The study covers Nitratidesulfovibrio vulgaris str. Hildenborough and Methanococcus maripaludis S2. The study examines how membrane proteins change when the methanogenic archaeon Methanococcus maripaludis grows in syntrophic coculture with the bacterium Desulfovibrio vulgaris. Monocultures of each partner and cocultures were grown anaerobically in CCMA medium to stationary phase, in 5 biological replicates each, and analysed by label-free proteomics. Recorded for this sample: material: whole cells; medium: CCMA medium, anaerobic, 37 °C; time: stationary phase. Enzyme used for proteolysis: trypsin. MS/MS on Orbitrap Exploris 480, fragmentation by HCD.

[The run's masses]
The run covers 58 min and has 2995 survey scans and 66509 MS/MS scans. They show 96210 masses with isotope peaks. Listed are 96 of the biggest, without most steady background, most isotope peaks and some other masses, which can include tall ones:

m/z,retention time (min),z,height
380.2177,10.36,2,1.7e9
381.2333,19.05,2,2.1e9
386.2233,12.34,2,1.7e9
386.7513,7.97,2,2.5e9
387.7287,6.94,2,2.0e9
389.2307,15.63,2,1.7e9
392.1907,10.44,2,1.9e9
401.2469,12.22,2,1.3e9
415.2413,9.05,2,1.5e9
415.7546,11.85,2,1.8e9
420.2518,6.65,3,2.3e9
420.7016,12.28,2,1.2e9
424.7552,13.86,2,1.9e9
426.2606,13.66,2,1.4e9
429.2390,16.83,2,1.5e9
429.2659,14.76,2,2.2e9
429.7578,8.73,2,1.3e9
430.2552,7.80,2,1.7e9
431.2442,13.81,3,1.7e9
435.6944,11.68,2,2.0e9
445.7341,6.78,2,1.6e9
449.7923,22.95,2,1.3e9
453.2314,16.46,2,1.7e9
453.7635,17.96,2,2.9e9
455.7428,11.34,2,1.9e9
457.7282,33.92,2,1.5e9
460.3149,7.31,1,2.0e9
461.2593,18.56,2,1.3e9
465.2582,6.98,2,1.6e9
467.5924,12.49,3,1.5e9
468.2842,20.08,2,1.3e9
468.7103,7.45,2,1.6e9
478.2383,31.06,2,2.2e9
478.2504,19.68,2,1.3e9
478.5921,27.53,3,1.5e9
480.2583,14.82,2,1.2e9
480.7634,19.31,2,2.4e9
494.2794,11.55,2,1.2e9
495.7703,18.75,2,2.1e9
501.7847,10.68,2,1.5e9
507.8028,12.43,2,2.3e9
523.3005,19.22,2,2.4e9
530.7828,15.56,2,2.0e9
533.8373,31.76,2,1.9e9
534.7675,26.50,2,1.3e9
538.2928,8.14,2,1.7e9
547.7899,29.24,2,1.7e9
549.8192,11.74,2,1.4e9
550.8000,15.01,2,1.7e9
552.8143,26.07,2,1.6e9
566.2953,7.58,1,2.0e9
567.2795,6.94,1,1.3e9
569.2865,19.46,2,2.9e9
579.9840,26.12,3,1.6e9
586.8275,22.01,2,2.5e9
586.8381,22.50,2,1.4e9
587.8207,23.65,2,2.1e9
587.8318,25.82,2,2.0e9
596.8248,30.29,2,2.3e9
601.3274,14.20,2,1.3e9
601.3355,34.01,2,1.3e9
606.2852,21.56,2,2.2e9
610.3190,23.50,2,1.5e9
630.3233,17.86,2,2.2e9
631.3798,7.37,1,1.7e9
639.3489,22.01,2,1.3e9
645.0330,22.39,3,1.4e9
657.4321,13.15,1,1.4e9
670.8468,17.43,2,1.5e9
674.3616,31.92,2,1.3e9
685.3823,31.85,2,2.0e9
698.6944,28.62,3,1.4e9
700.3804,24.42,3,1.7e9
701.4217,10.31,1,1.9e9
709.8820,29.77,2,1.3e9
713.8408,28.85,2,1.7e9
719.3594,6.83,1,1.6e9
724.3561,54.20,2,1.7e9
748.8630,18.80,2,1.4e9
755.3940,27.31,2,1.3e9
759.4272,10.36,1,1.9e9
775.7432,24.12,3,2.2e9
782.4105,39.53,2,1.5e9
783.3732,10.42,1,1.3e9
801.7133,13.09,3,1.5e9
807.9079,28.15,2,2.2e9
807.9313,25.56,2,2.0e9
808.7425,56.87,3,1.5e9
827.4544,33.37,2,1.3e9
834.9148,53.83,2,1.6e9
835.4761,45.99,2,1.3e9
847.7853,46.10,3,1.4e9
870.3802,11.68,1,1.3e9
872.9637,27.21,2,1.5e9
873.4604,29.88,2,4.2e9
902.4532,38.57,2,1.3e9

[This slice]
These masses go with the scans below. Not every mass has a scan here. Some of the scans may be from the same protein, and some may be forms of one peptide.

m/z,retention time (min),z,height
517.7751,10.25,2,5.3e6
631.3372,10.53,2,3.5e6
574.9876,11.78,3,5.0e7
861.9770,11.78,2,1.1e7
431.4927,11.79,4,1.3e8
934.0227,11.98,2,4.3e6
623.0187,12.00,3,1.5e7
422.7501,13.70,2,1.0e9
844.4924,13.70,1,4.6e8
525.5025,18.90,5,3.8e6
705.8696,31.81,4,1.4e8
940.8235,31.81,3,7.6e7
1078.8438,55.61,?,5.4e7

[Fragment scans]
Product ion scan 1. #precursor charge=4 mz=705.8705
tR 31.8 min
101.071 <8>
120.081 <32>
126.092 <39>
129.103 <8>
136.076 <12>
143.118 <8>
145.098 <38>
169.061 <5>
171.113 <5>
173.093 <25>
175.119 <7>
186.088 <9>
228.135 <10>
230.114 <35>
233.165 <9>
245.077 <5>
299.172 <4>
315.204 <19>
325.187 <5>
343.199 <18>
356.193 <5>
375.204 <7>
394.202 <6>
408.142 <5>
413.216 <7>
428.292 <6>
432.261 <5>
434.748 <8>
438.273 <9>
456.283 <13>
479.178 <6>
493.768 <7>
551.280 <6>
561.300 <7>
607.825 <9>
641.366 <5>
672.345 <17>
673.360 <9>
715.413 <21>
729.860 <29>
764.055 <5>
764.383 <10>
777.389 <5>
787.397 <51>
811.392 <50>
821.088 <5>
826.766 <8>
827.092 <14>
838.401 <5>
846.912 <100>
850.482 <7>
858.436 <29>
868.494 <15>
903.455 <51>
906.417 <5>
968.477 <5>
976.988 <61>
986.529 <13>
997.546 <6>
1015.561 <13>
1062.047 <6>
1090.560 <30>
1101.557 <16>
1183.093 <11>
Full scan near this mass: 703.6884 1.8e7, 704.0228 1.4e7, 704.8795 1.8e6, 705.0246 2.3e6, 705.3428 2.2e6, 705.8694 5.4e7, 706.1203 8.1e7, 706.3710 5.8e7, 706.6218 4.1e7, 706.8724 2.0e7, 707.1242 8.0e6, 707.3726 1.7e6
Assignments:
| m/z | ion |
|---|---|
| 175.12 | y1 +R |
| 432.26 | y3 +KE |
| 561.30 | y4 +E |
| 787.40 | y6 +PE |
| 394.20 | y6++ |
| 858.44 | y7 +A |
| 986.53 | y8 +K |
| 493.77 | y8++ |
| 1101.56 | y9 +D |
| 551.28 | y9++ |
| 607.83 | y10++ +I |
| 672.35 | y11++ +E |
| 729.86 | y12++ +D |
| 811.39 | y13++ +Y |
| 846.91 | y14++ +A |
| 903.46 | y15++ +I |
| 976.99 | y16++ +F |
| 1062.05 | y17++ +K(+42.01) |
| 1090.56 | y18++ +G |
| 1183.09 | y20++ +GQ |
| 826.77 | y21+++ +L |
| 173.09 | b2 +TA |
| 230.11 | b3 +G |
| 343.20 | b4 +L |
| 456.28 | b5 +L |
| 641.37 | b7 +GQ |
| 868.49 | b9 +GK(+42.01) |
| 434.75 | b9++ |
| 1015.56 | b10 +F |
| 838.40 | y14-NH3++ |
| 968.48 | y16-NH3++ |
| 325.19 | b4-H2O |
| 438.27 | b5-H2O |
| 850.48 | b9-H2O |
| 997.55 | b10-H2O |
| 673.36 | b13-NH3++ |
| 145.10 | a2 |
| 315.20 | a4 |
| 171.11 | int(GL) |
| 186.09 | int(GQ) |
| 228.14 | int(GK(+42.01)) |
| 245.08 | int(DE) |
| 299.17 | int(LGQ) |
| 356.19 | int(QGK(+42.01)) |
| 375.20 | int(GK(+42.01)F) |
| 408.14 | int(YDE) |
| 413.22 | int(GQGK(+42.01)) |
| 479.18 | int(AYDE) |
| 101.07 | immonium Q |
| 120.08 | immonium F |
| 126.09 | immonium K(ac)-NH3 |
| 136.08 | immonium Y |
| 143.12 | immonium K(ac) |
Rank 1: TAGLLGQGK(+42.01)FIAYDEIDKAPEEKER
Estimated confidence: almost certain
Source protein: Elongation factor Tu (tuf, Q727D5, Nitratidesulfovibrio vulgaris)

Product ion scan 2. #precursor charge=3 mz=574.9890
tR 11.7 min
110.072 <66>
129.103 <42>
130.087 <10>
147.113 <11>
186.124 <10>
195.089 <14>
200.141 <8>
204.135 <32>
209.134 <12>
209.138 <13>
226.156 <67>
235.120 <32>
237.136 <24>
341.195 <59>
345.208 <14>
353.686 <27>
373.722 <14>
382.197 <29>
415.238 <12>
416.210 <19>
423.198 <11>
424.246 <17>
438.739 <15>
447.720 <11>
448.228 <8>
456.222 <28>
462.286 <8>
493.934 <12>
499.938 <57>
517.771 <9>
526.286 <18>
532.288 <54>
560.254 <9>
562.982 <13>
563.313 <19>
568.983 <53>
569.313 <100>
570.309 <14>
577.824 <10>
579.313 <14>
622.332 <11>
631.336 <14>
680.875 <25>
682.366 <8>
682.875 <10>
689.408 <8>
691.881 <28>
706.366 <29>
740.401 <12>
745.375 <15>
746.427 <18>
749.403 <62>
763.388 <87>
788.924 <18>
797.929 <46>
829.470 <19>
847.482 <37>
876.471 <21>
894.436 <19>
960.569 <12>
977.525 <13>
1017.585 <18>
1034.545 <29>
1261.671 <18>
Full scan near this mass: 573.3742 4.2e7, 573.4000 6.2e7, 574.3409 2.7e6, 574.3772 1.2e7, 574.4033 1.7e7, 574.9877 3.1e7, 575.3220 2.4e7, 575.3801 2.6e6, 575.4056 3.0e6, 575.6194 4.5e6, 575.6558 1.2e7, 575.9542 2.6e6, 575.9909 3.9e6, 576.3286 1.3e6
Assignments:
| m/z | ion |
|---|---|
| 147.11 | y1 +K |
| 204.14 | y2 +G |
| 341.20 | y3 +H |
| 456.22 | y4 +D |
| 569.31 | y5 +I |
| 706.37 | y6 +H |
| 353.69 | y6++ |
| 763.39 | y7 +G |
| 382.20 | y7++ |
| 876.47 | y8 +I |
| 438.74 | y8++ |
| 977.53 | y9 +T |
| 1034.55 | y10 +G |
| 517.77 | y10++ |
| 1261.67 | y12 +NI |
| 631.34 | y12++ |
| 680.88 | y13++ +V |
| 749.40 | y14++ +H |
| 499.94 | y14+++ |
| 797.93 | y15++ +P |
| 532.29 | y15+++ |
| 226.16 | b2 +KP |
| 462.29 | b4 +HV |
| 689.41 | b6 +NI |
| 345.21 | b6++ |
| 746.43 | b7 +G |
| 373.72 | b7++ |
| 847.48 | b8 +T |
| 424.25 | b8++ |
| 960.57 | b9 +I |
| 1017.59 | b10 +G |
| 577.82 | b11++ +H |
| 691.88 | b13++ +ID |
| 788.92 | b15++ +HG |
| 129.10 | y1-H2O |
| 130.09 | y1-NH3 |
| 186.12 | y2-H2O |
| 745.38 | y7-H2O |
| 622.33 | y12-H2O++ |
| 740.40 | y14-H2O++ |
| 829.47 | b8-H2O |
| 415.24 | b8-H2O++ |
| 682.88 | b13-H2O++ |
| 568.98 | prec-H2O+++ |
| 195.09 | int(GH) |
| 209.14 | int(HV-CO) |
| 235.12 | int(PH) |
| 237.14 | int(HV) |
| 423.20 | int(GHID) |
| 110.07 | immonium H |
Rank 1: KPHVNIGTIGHIDHGK
Estimated confidence: almost certain
Source protein: Elongation factor Tu (tuf, Q727D5, Nitratidesulfovibrio vulgaris)

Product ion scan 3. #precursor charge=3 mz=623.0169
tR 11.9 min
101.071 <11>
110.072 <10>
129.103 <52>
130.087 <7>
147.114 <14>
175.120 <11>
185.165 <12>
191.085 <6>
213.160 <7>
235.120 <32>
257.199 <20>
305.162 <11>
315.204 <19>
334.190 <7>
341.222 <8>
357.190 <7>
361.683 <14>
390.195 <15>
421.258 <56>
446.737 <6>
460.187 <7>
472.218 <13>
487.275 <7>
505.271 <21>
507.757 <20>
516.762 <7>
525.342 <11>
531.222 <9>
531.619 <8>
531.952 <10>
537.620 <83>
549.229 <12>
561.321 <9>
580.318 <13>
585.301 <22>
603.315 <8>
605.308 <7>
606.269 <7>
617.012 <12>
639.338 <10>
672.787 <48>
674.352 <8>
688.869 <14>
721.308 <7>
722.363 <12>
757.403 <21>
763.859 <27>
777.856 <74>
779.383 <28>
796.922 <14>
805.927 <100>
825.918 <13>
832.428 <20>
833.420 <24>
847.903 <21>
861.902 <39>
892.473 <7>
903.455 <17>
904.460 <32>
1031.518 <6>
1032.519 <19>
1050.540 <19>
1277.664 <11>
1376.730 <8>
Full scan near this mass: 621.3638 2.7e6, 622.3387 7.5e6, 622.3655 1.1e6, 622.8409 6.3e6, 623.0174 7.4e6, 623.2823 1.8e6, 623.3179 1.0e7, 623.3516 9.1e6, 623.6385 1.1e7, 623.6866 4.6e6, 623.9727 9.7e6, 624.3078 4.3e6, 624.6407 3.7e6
Assignments:
| m/z | ion |
|---|---|
| 147.11 | y1 +K |
| 357.19 | y3 +H(+15.99)G |
| 472.22 | y4 +D |
| 585.30 | y5 +I |
| 722.36 | y6 +H |
| 361.68 | y6++ |
| 779.38 | y7 +G |
| 390.20 | y7++ |
| 892.47 | y8 +I |
| 446.74 | y8++ |
| 1050.54 | y10 +GT |
| 1277.66 | y12 +NI |
| 639.34 | y12++ |
| 1376.73 | y13 +V |
| 688.87 | y13++ |
| 757.40 | y14++ +H |
| 505.27 | y14+++ |
| 805.93 | y15++ +P |
| 537.62 | y15+++ |
| 580.32 | y16+++ +K |
| 257.20 | b2 +KK |
| 129.10 | b2++ |
| 130.09 | y1-NH3 |
| 1032.52 | y10-H2O |
| 516.76 | y10-H2O++ |
| 796.92 | y15-H2O++ |
| 617.01 | prec-H2O+++ |
| 334.19 | int(PHV) |
| 421.26 | int(IGHI) |
| 110.07 | immonium H |
Rank 1: KKPHVNIGTIGHIDH(+15.99)GK
Estimated confidence: more likely than not
Source protein: Elongation factor Tu (tuf, Q727D5, Nitratidesulfovibrio vulgaris), if the peptide is right

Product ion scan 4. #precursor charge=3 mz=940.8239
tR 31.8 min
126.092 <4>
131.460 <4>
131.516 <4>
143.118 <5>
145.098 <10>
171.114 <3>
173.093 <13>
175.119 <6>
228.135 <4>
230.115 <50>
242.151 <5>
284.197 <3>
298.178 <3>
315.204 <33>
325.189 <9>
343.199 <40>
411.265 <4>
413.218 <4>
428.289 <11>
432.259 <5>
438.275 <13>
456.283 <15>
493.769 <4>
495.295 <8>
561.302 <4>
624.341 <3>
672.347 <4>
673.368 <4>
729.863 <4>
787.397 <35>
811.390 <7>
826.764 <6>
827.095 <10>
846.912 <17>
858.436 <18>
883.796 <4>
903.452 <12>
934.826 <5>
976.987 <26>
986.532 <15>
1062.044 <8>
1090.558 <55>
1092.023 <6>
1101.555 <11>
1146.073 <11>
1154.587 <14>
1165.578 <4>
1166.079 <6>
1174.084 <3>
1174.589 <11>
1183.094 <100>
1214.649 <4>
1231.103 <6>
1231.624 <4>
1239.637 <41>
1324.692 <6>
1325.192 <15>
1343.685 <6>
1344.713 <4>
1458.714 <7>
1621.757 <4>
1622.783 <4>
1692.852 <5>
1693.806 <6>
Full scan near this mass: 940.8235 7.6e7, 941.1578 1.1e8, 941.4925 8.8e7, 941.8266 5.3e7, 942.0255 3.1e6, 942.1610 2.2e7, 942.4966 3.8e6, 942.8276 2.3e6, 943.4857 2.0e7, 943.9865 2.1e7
The same neutral mass as scan 1, in a different charge state and at about the same time. The peaks in common include that scan's y12++, y13++, y14++, y15++, y16++, y17++, y18++ and y20++.
Assignments:
| m/z | ion |
|---|---|
| 175.12 | y1 +R |
| 432.26 | y3 +KE |
| 561.30 | y4 +E |
| 787.40 | y6 +PE |
| 858.44 | y7 +A |
| 986.53 | y8 +K |
| 493.77 | y8++ |
| 1101.56 | y9 +D |
| 1214.65 | y10 +I |
| 1343.69 | y11 +E |
| 672.35 | y11++ |
| 1458.71 | y12 +D |
| 729.86 | y12++ |
| 811.39 | y13++ +Y |
| 846.91 | y14++ +A |
| 903.45 | y15++ +I |
| 976.99 | y16++ +F |
| 1062.04 | y17++ +K(+42.01) |
| 1090.56 | y18++ +G |
| 1154.59 | y19++ +Q |
| 1183.09 | y20++ +G |
| 1239.64 | y21++ +L |
| 1324.69 | y23++ +GL |
| 173.09 | b2 +TA |
| 230.12 | b3 +G |
| 343.20 | b4 +L |
| 456.28 | b5 +L |
| 1146.07 | y19-NH3++ |
| 1174.08 | y20-H2O++ |
| 1174.59 | y20-NH3++ |
| 325.19 | b4-H2O |
| 438.28 | b5-H2O |
| 495.30 | b6-H2O |
| 624.34 | b7-NH3 |
| 673.37 | b13-NH3++ |
| 145.10 | a2 |
| 315.20 | a4 |
| 428.29 | a5 |
| 934.83 | prec-H2O+++ |
| 171.11 | int(GL) |
| 228.14 | int(GK(+42.01)) |
| 242.15 | int(AGL) |
| 284.20 | int(GLL) |
| 413.22 | int(GQGK(+42.01)) |
| 126.09 | immonium K(ac)-NH3 |
| 143.12 | immonium K(ac) |
| 1325.19 | y23++ 13C |
Rank 1: TAGLLGQGK(+42.01)FIAYDEIDKAPEEKER
Estimated confidence: almost certain
Source protein: Elongation factor Tu (tuf, Q727D5, Nitratidesulfovibrio vulgaris)

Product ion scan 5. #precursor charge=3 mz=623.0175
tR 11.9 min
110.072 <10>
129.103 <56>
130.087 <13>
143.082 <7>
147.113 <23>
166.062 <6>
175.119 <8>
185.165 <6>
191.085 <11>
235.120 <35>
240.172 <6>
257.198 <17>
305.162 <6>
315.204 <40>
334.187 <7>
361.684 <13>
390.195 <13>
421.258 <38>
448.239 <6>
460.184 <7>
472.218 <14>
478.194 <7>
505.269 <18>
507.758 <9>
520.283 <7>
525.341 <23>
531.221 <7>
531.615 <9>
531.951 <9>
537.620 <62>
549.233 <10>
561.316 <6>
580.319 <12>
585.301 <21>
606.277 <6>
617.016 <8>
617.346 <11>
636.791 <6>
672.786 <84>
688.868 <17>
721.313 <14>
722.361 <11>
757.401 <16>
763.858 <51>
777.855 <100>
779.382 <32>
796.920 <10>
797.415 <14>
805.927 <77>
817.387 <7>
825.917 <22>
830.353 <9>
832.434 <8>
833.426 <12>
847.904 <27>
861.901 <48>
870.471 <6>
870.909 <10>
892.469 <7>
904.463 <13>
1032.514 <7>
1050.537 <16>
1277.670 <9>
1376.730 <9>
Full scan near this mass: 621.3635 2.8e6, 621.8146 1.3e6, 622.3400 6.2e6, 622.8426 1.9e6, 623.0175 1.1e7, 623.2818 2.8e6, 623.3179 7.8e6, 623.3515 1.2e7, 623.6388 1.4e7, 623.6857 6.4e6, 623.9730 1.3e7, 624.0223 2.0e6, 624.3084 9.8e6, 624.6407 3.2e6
Assignments:
| m/z | ion |
|---|---|
| 147.11 | y1 +K |
| 472.22 | y4 +DH(+15.99)G |
| 585.30 | y5 +I |
| 722.36 | y6 +H |
| 361.68 | y6++ |
| 779.38 | y7 +G |
| 390.20 | y7++ |
| 892.47 | y8 +I |
| 1050.54 | y10 +GT |
| 1277.67 | y12 +NI |
| 1376.73 | y13 +V |
| 688.87 | y13++ |
| 757.40 | y14++ +H |
| 505.27 | y14+++ |
| 805.93 | y15++ +P |
| 537.62 | y15+++ |
| 580.32 | y16+++ +K |
| 257.20 | b2 +KK |
| 129.10 | b2++ |
| 130.09 | y1-NH3 |
| 796.92 | y15-H2O++ |
| 797.42 | y15-NH3++ |
| 240.17 | b2-NH3 |
| 617.02 | prec-H2O+++ |
| 617.35 | prec-NH3+++ |
| 334.19 | int(PHV) |
| 421.26 | int(IGHI) |
| 561.32 | int(PHVNI) |
| 110.07 | immonium H |
Rank 1: KKPHVNIGTIGHIDH(+15.99)GK
Estimated confidence: more likely than not
Source protein: Elongation factor Tu (tuf, Q727D5, Nitratidesulfovibrio vulgaris), if the peptide is right

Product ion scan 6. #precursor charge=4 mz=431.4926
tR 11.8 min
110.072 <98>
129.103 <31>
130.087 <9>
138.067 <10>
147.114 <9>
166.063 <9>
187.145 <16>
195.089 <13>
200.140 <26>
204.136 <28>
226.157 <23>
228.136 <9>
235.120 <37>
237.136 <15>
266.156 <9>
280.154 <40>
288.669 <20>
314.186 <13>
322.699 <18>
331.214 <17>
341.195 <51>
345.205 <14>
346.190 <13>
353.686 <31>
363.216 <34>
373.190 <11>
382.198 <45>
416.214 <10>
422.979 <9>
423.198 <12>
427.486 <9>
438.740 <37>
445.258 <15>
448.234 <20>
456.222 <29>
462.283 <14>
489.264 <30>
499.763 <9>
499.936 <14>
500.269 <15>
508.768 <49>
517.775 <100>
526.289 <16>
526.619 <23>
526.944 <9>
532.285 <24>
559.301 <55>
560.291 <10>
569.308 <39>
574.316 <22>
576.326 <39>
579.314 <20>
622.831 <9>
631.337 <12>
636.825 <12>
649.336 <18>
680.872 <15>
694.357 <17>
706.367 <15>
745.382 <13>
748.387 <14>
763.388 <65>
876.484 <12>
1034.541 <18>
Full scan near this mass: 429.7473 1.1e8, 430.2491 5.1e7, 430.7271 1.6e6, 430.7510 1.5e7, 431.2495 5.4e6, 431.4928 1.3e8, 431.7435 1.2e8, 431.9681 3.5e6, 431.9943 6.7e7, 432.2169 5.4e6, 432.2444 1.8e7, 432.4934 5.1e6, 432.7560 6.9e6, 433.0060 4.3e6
The same neutral mass as scan 2, in a different charge state and at about the same time. Recurring here: scan 2's y8, y8++, y10, y10++, y12++, y13++, y14+++ and y15+++.
Assignments:
| m/z | ion |
|---|---|
| 147.11 | y1 +K |
| 204.14 | y2 +G |
| 341.20 | y3 +H |
| 456.22 | y4 +D |
| 569.31 | y5 +I |
| 706.37 | y6 +H |
| 353.69 | y6++ |
| 763.39 | y7 +G |
| 382.20 | y7++ |
| 876.48 | y8 +I |
| 438.74 | y8++ |
| 489.26 | y9++ +T |
| 1034.54 | y10 +G |
| 517.78 | y10++ |
| 574.32 | y11++ +I |
| 631.34 | y12++ +N |
| 680.87 | y13++ +V |
| 499.94 | y14+++ +H |
| 532.29 | y15+++ +P |
| 226.16 | b2 +KP |
| 363.22 | b3 +H |
| 462.28 | b4 +V |
| 576.33 | b5 +N |
| 288.67 | b5++ |
| 345.21 | b6++ +I |
| 526.29 | b15+++ |
| 129.10 | y1-H2O |
| 130.09 | y1-NH3 |
| 745.38 | y7-H2O |
| 373.19 | y7-H2O++ |
| 508.77 | y10-H2O++ |
| 622.83 | y12-NH3++ |
| 346.19 | b3-NH3 |
| 445.26 | b4-NH3 |
| 559.30 | b5-NH3 |
| 280.15 | b5-NH3++ |
| 195.09 | int(GH) |
| 200.14 | int(NI-CO) |
| 228.14 | int(NI) |
| 235.12 | int(PH) |
| 237.14 | int(HV) |
| 423.20 | int(GHID) |
| 448.23 | int(PHVN) |
| 110.07 | immonium H |
| 500.27 | y14+++ 13C |
| 526.62 | b15+++ 13C |
Rank 1: KPHVNIGTIGHIDHGK
Estimated confidence: almost certain
Source protein: Elongation factor Tu (tuf, Q727D5, Nitratidesulfovibrio vulgaris)

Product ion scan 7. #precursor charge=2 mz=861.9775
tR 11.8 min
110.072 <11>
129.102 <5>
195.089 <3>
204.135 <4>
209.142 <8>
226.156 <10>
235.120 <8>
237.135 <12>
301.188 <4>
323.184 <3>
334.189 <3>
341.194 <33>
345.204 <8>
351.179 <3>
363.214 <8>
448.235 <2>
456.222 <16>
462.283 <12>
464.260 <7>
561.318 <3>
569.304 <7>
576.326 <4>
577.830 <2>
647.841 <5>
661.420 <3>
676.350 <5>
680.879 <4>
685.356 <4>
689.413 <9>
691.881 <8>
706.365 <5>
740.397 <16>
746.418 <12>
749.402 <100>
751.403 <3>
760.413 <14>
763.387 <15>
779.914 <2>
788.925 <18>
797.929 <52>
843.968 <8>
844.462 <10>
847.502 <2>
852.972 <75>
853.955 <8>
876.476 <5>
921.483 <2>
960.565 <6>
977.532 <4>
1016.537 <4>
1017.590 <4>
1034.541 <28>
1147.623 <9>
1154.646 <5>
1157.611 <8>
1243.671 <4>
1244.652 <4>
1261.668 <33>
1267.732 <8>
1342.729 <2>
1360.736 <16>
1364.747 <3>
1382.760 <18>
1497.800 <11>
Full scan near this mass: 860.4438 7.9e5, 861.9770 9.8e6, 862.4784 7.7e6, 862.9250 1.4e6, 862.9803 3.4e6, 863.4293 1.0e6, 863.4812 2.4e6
The same neutral mass as scan 6, at another charge and at about the same time. Shared peaks include scan 6's y3, y4, y5, y6, y7, y8, y10 and y13++.
Assignments:
| m/z | ion |
|---|---|
| 204.14 | y2 +GK |
| 341.19 | y3 +H |
| 456.22 | y4 +D |
| 569.30 | y5 +I |
| 706.37 | y6 +H |
| 763.39 | y7 +G |
| 876.48 | y8 +I |
| 1034.54 | y10 +GT |
| 1147.62 | y11 +I |
| 1261.67 | y12 +N |
| 1360.74 | y13 +V |
| 680.88 | y13++ |
| 1497.80 | y14 +H |
| 749.40 | y14++ |
| 797.93 | y15++ +P |
| 226.16 | b2 +KP |
| 363.21 | b3 +H |
| 462.28 | b4 +V |
| 576.33 | b5 +N |
| 689.41 | b6 +I |
| 960.57 | b9 +GTI |
| 1017.59 | b10 +G |
| 1154.65 | b11 +H |
| 577.83 | b11++ |
| 1267.73 | b12 +I |
| 1382.76 | b13 +D |
| 691.88 | b13++ |
| 760.41 | b14++ +H |
| 788.93 | b15++ +G |
| 129.10 | y1-H2O |
| 323.18 | y3-H2O |
| 1016.54 | y10-H2O |
| 1244.65 | y12-NH3 |
| 1342.73 | y13-H2O |
| 740.40 | y14-H2O++ |
| 345.20 | b3-H2O |
| 1364.75 | b13-H2O |
| 751.40 | b14-H2O++ |
| 779.91 | b15-H2O++ |
| 661.42 | a6 |
| 852.97 | prec-H2O++ |
| 195.09 | int(GH) |
| 209.14 | int(HV-CO) |
| 235.12 | int(PH) |
| 237.14 | int(HV) |
| 334.19 | int(PHV) |
| 351.18 | int(HVN) |
| 448.24 | int(PHVN) |
| 464.26 | int(HVNI) |
| 561.32 | int(PHVNI) |
| 110.07 | immonium H |
Rank 1: KPHVNIGTIGHIDHGK
Estimated confidence: almost certain
Source protein: Elongation factor Tu (tuf, Q727D5, Nitratidesulfovibrio vulgaris)

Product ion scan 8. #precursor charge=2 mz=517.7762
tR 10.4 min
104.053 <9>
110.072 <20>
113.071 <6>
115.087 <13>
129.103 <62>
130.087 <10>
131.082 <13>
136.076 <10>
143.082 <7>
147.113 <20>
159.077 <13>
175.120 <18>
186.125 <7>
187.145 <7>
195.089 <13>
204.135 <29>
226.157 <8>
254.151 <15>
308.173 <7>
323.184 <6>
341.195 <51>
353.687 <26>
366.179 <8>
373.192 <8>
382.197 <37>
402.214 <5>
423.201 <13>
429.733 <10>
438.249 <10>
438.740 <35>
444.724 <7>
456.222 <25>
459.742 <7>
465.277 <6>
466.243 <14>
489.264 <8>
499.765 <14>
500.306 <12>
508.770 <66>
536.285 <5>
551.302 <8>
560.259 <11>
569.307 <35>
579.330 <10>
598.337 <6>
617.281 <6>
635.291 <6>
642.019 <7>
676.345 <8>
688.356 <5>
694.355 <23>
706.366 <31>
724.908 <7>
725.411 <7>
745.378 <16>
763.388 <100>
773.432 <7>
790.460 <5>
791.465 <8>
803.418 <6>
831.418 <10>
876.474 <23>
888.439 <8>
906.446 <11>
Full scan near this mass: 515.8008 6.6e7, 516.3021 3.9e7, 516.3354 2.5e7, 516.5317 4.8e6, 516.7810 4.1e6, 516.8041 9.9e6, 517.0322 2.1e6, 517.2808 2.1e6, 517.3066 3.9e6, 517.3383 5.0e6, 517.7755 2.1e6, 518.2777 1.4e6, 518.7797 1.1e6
Relative to scan 7, this peptide measures about 688.40 Da lighter. The peaks in common include scan 7's y2, y3, y4, y5, y6, y7 and y8. Moved by the same mass, divided by the ion's charge: scan 7's b11 to 466.24 (b5 here), b12 to 579.33 (b6 here), b13 to 694.36 (b7 here), b15++ to 444.72 (b9++ here).
Assignments:
| m/z | ion |
|---|---|
| 147.11 | y1 +K |
| 204.14 | y2 +G |
| 341.20 | y3 +H |
| 456.22 | y4 +D |
| 569.31 | y5 +I |
| 706.37 | y6 +H |
| 353.69 | y6++ |
| 763.39 | y7 +G |
| 382.20 | y7++ |
| 876.47 | y8 +I |
| 438.74 | y8++ |
| 489.26 | y9++ +T |
| 159.08 | b2 +GT |
| 466.24 | b5 +IGH |
| 579.33 | b6 +I |
| 694.36 | b7 +D |
| 831.42 | b8 +H |
| 888.44 | b9 +G |
| 444.72 | b9++ |
| 129.10 | y1-H2O |
| 130.09 | y1-NH3 |
| 186.13 | y2-H2O |
| 323.18 | y3-H2O |
| 688.36 | y6-H2O |
| 745.38 | y7-H2O |
| 373.19 | y7-H2O++ |
| 429.73 | y8-H2O++ |
| 254.15 | b3-H2O |
| 676.35 | b7-H2O |
| 131.08 | a2 |
| 438.25 | a5 |
| 803.42 | a8 |
| 508.77 | prec-H2O++ |
| 195.09 | int(GH) |
| 308.17 | int(IGH) |
| 366.18 | int(HID) |
| 423.20 | int(GHID) |
| 110.07 | immonium H |
Rank 1: GTIGHIDHGK
Estimated confidence: almost certain
Source protein: Elongation factor Tu (tuf, Q727D5, Nitratidesulfovibrio vulgaris)

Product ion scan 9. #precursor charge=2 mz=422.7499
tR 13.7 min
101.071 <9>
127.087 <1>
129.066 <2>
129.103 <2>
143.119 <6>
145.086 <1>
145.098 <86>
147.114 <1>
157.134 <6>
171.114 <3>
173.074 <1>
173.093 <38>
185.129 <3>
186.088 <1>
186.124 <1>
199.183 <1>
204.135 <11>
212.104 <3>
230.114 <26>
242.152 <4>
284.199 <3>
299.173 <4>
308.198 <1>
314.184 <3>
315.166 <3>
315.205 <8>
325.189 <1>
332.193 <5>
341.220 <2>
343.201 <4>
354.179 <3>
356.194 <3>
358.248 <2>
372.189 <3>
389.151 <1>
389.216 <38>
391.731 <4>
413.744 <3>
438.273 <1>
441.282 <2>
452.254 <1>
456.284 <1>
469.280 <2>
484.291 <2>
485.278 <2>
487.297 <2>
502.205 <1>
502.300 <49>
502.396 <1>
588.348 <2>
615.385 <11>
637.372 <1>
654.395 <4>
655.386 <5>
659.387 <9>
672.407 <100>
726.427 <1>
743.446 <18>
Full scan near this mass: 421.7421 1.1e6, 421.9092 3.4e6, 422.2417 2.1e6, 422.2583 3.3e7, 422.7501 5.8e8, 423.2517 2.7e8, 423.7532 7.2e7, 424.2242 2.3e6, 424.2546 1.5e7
Against scan 4, the neutral mass is about 1975.96 Da lighter. Recurring here: that scan's b2, b3, b4 and b5.
Assignments:
| m/z | ion |
|---|---|
| 147.11 | y1 +K |
| 204.14 | y2 +G |
| 332.19 | y3 +Q |
| 389.22 | y4 +G |
| 502.30 | y5 +L |
| 615.39 | y6 +L |
| 308.20 | y6++ |
| 672.41 | y7 +G |
| 743.45 | y8 +A |
| 173.09 | b2 +TA |
| 230.11 | b3 +G |
| 343.20 | b4 +L |
| 456.28 | b5 +L |
| 129.10 | y1-H2O |
| 186.12 | y2-H2O |
| 314.18 | y3-H2O |
| 315.17 | y3-NH3 |
| 372.19 | y4-NH3 |
| 485.28 | y5-NH3 |
| 655.39 | y7-NH3 |
| 212.10 | b3-H2O |
| 325.19 | b4-H2O |
| 438.27 | b5-H2O |
| 145.10 | a2 |
| 315.21 | a4 |
| 413.74 | prec-H2O++ |
| 129.07 | int(AG) |
| 143.12 | int(GL-CO) |
| 171.11 | int(GL) |
| 186.09 | int(GQ) |
| 242.15 | int(AGL) |
| 284.20 | int(GLL) |
| 299.17 | int(LGQ) |
| 341.22 | int(GLLG) |
| 356.19 | int(LGQG) |
| 101.07 | immonium Q |
Rank 1: TAGLLGQGK
Estimated confidence: almost certain
Source protein: Elongation factor Tu (tuf, Q727D5, Nitratidesulfovibrio vulgaris)

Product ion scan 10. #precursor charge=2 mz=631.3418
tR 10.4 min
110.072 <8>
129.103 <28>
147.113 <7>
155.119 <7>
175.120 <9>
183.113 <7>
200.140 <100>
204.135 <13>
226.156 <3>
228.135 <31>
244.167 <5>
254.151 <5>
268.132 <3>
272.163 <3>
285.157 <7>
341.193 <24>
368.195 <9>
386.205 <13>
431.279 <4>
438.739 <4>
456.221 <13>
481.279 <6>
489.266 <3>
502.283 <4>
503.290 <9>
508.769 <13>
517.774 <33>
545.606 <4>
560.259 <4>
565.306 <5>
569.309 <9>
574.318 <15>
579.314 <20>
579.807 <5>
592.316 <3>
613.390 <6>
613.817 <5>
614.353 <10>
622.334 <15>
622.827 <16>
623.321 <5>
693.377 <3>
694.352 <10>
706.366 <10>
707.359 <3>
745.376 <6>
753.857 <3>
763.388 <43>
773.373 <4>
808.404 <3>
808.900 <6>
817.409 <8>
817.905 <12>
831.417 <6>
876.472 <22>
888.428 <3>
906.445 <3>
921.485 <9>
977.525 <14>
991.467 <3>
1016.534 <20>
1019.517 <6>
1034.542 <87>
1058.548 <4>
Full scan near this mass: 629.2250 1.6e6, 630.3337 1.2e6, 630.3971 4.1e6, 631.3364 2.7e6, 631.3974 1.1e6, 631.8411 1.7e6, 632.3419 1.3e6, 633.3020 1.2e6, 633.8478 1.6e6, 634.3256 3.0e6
Compared with scan 8, this peptide measures about 227.13 Da heavier. The peaks in common include that scan's y3, y4, y5, y6, y7, y8, y8++ and y9++. Shifted by that mass: that scan's b2 to 386.21 (b4 here), b5 to 693.38 (b7 here), b7 to 921.49 (b9 here), b8 to 1058.55 (b10 here).
Assignments:
| m/z | ion |
|---|---|
| 147.11 | y1 +K |
| 204.14 | y2 +G |
| 341.19 | y3 +H |
| 456.22 | y4 +D |
| 569.31 | y5 +I |
| 706.37 | y6 +H |
| 763.39 | y7 +G |
| 876.47 | y8 +I |
| 438.74 | y8++ |
| 977.53 | y9 +T |
| 489.27 | y9++ |
| 1034.54 | y10 +G |
| 517.77 | y10++ |
| 574.32 | y11++ +I |
| 228.14 | b2 +NI |
| 285.16 | b3 +G |
| 386.21 | b4 +T |
| 693.38 | b7 +IGH |
| 921.49 | b9 +ID |
| 1058.55 | b10 +H |
| 129.10 | y1-H2O |
| 745.38 | y7-H2O |
| 1016.53 | y10-H2O |
| 508.77 | y10-H2O++ |
| 565.31 | y11-H2O++ |
| 268.13 | b3-NH3 |
| 368.20 | b4-H2O |
| 481.28 | b5-H2O |
| 200.14 | a2 |
| 622.33 | prec-H2O++ |
| 622.83 | prec-NH3++ |
| 254.15 | int(IGT-H2O) |
| 272.16 | int(IGT) |
| 110.07 | immonium H |
Rank 1: NIGTIGHIDHGK
Estimated confidence: almost certain
Source protein: Elongation factor Tu (tuf, Q727D5, Nitratidesulfovibrio vulgaris)

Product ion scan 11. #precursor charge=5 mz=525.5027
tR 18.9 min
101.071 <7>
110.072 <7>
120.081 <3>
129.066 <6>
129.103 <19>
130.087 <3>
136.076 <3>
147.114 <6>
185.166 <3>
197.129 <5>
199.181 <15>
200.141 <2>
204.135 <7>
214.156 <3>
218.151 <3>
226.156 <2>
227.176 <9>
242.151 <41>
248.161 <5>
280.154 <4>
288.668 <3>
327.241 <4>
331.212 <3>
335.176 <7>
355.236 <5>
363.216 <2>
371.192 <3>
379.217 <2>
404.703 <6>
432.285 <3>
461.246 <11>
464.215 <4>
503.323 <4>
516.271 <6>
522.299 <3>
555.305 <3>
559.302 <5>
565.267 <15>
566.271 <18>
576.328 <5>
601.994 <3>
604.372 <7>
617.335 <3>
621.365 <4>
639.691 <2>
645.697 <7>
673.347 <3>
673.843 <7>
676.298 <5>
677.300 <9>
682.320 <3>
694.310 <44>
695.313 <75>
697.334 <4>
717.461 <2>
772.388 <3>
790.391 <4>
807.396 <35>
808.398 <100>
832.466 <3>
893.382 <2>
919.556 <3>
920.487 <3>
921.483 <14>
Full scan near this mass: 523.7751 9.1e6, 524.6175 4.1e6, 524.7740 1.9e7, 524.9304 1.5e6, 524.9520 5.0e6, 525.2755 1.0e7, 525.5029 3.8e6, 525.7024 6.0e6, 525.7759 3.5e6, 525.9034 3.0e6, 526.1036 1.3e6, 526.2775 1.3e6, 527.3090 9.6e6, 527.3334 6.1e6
Against scan 2, this peptide measures about 900.53 Da heavier. Recurring here: that scan's b2 and y1. Shifted by that mass, divided by the ion's charge: that scan's y7++ to 832.47 (y16++ here).
Assignments:
| m/z | ion |
|---|---|
| 147.11 | y1 +K |
| 248.16 | y2 +T |
| 432.29 | y4 +AI |
| 503.32 | y5 +A |
| 604.37 | y6 +T |
| 717.46 | y7 +L |
| 919.56 | y9 +TT |
| 621.37 | y12++ +HGK |
| 832.47 | y16++ |
| 555.31 | y16+++ |
| 645.70 | y19+++ +GTI |
| 226.16 | b2 +KP |
| 363.22 | b3 +H |
| 576.33 | b5 +VN |
| 288.67 | b5++ |
| 129.10 | y1-H2O |
| 130.09 | y1-NH3 |
| 559.30 | b5-NH3 |
| 280.15 | b5-NH3++ |
| 110.07 | immonium H |
Rank 1: KPHVNIGTIGHIDHGKTTLTAAITK
Estimated confidence: highly likely
Source protein: Elongation factor Tu (tuf, Q727D5, Nitratidesulfovibrio vulgaris)
Looks chimeric with: GAIIETEMGK/2 at m/z 524.77, with b2 129.07, y2 204.14, b3 242.15, y3 335.18, b4 355.24, y5 565.27, y6 694.31, y7 807.40, y8 920.49

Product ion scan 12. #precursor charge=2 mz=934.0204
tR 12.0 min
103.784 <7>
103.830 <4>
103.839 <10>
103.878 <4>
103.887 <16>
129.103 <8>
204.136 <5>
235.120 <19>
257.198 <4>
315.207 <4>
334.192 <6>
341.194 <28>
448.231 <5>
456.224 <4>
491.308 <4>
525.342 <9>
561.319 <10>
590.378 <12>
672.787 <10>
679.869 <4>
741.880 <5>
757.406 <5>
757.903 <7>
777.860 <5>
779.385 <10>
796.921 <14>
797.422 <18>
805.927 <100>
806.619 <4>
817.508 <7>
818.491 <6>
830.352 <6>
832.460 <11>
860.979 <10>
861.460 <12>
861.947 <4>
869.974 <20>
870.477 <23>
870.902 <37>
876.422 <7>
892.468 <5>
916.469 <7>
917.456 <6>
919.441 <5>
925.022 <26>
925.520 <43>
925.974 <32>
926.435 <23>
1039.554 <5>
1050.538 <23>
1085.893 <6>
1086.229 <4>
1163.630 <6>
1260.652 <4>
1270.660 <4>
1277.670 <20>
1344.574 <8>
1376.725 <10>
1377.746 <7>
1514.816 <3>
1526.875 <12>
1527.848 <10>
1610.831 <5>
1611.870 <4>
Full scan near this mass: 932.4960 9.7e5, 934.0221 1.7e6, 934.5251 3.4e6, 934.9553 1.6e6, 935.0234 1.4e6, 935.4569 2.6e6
Against scan 2, this peptide measures about 144.08 Da heavier. The peaks in common include scan 2's y2, y3 and y4. Moved by the same mass, divided by the ion's charge: that scan's b15++ to 860.98 (b16++ here), y15++ to 869.97 (y16++ here).
Assignments:
| m/z | ion |
|---|---|
| 204.14 | y2 +GK |
| 341.19 | y3 +H |
| 456.22 | y4 +D |
| 779.39 | y7 +GH(+15.99)I |
| 892.47 | y8 +I |
| 1050.54 | y10 +GT |
| 1163.63 | y11 +I |
| 1277.67 | y12 +N |
| 1376.73 | y13 +V |
| 757.41 | y14++ +H |
| 1610.83 | y15 +P |
| 805.93 | y15++ |
| 869.97 | y16++ +K |
| 257.20 | b2 +KK |
| 491.31 | b4 +PH |
| 590.38 | b5 +V |
| 817.51 | b7 +NI |
| 832.46 | b15++ |
| 860.98 | b16++ +G |
| 129.10 | y1-H2O |
| 1260.65 | y12-NH3 |
| 679.87 | y13-H2O++ |
| 796.92 | y15-H2O++ |
| 797.42 | y15-NH3++ |
| 861.46 | y16-NH3++ |
| 925.02 | prec-H2O++ |
| 925.52 | prec-NH3++ |
| 235.12 | int(PH) |
| 334.19 | int(PHV) |
| 448.23 | int(PHVN) |
| 561.32 | int(PHVNI) |
| 757.90 | y14++ 13C |
| 870.48 | y16++ 13C |
Rank 1: KKPHVNIGTIGH(+15.99)IDHGK
Estimated confidence: more likely than not
Source protein: Elongation factor Tu (tuf, Q727D5, Nitratidesulfovibrio vulgaris), if the peptide is right

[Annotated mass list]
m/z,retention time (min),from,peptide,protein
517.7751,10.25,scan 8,GTIGHIDHGK,tuf
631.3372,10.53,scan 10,NIGTIGHIDHGK,tuf
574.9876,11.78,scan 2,KPHVNIGTIGHIDHGK,tuf
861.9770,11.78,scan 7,KPHVNIGTIGHIDHGK,tuf
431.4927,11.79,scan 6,KPHVNIGTIGHIDHGK,tuf
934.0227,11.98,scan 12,KKPHVNIGTIGH(+15.99)IDHGK (uncertain),"tuf, if the peptide is right"
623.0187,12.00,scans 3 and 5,KKPHVNIGTIGHIDH(+15.99)GK (uncertain),"tuf, if the peptide is right"
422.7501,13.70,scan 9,TAGLLGQGK,tuf
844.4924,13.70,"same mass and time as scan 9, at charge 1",TAGLLGQGK,tuf
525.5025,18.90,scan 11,KPHVNIGTIGHIDHGKTTLTAAITK,tuf
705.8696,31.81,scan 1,TAGLLGQGK(+42.01)FIAYDEIDKAPEEKER,tuf
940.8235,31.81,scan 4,TAGLLGQGK(+42.01)FIAYDEIDKAPEEKER,tuf
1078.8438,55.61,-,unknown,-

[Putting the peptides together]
- Scans 1, 2, 4, 6, 7, 8, 9, 10 and 11: 6 peptides of Elongation factor Tu (tuf, Q727D5, Nitratidesulfovibrio vulgaris). These scans cover residues 10-59 of its 397 residues. Scans 3, 5 and 12 may belong here too.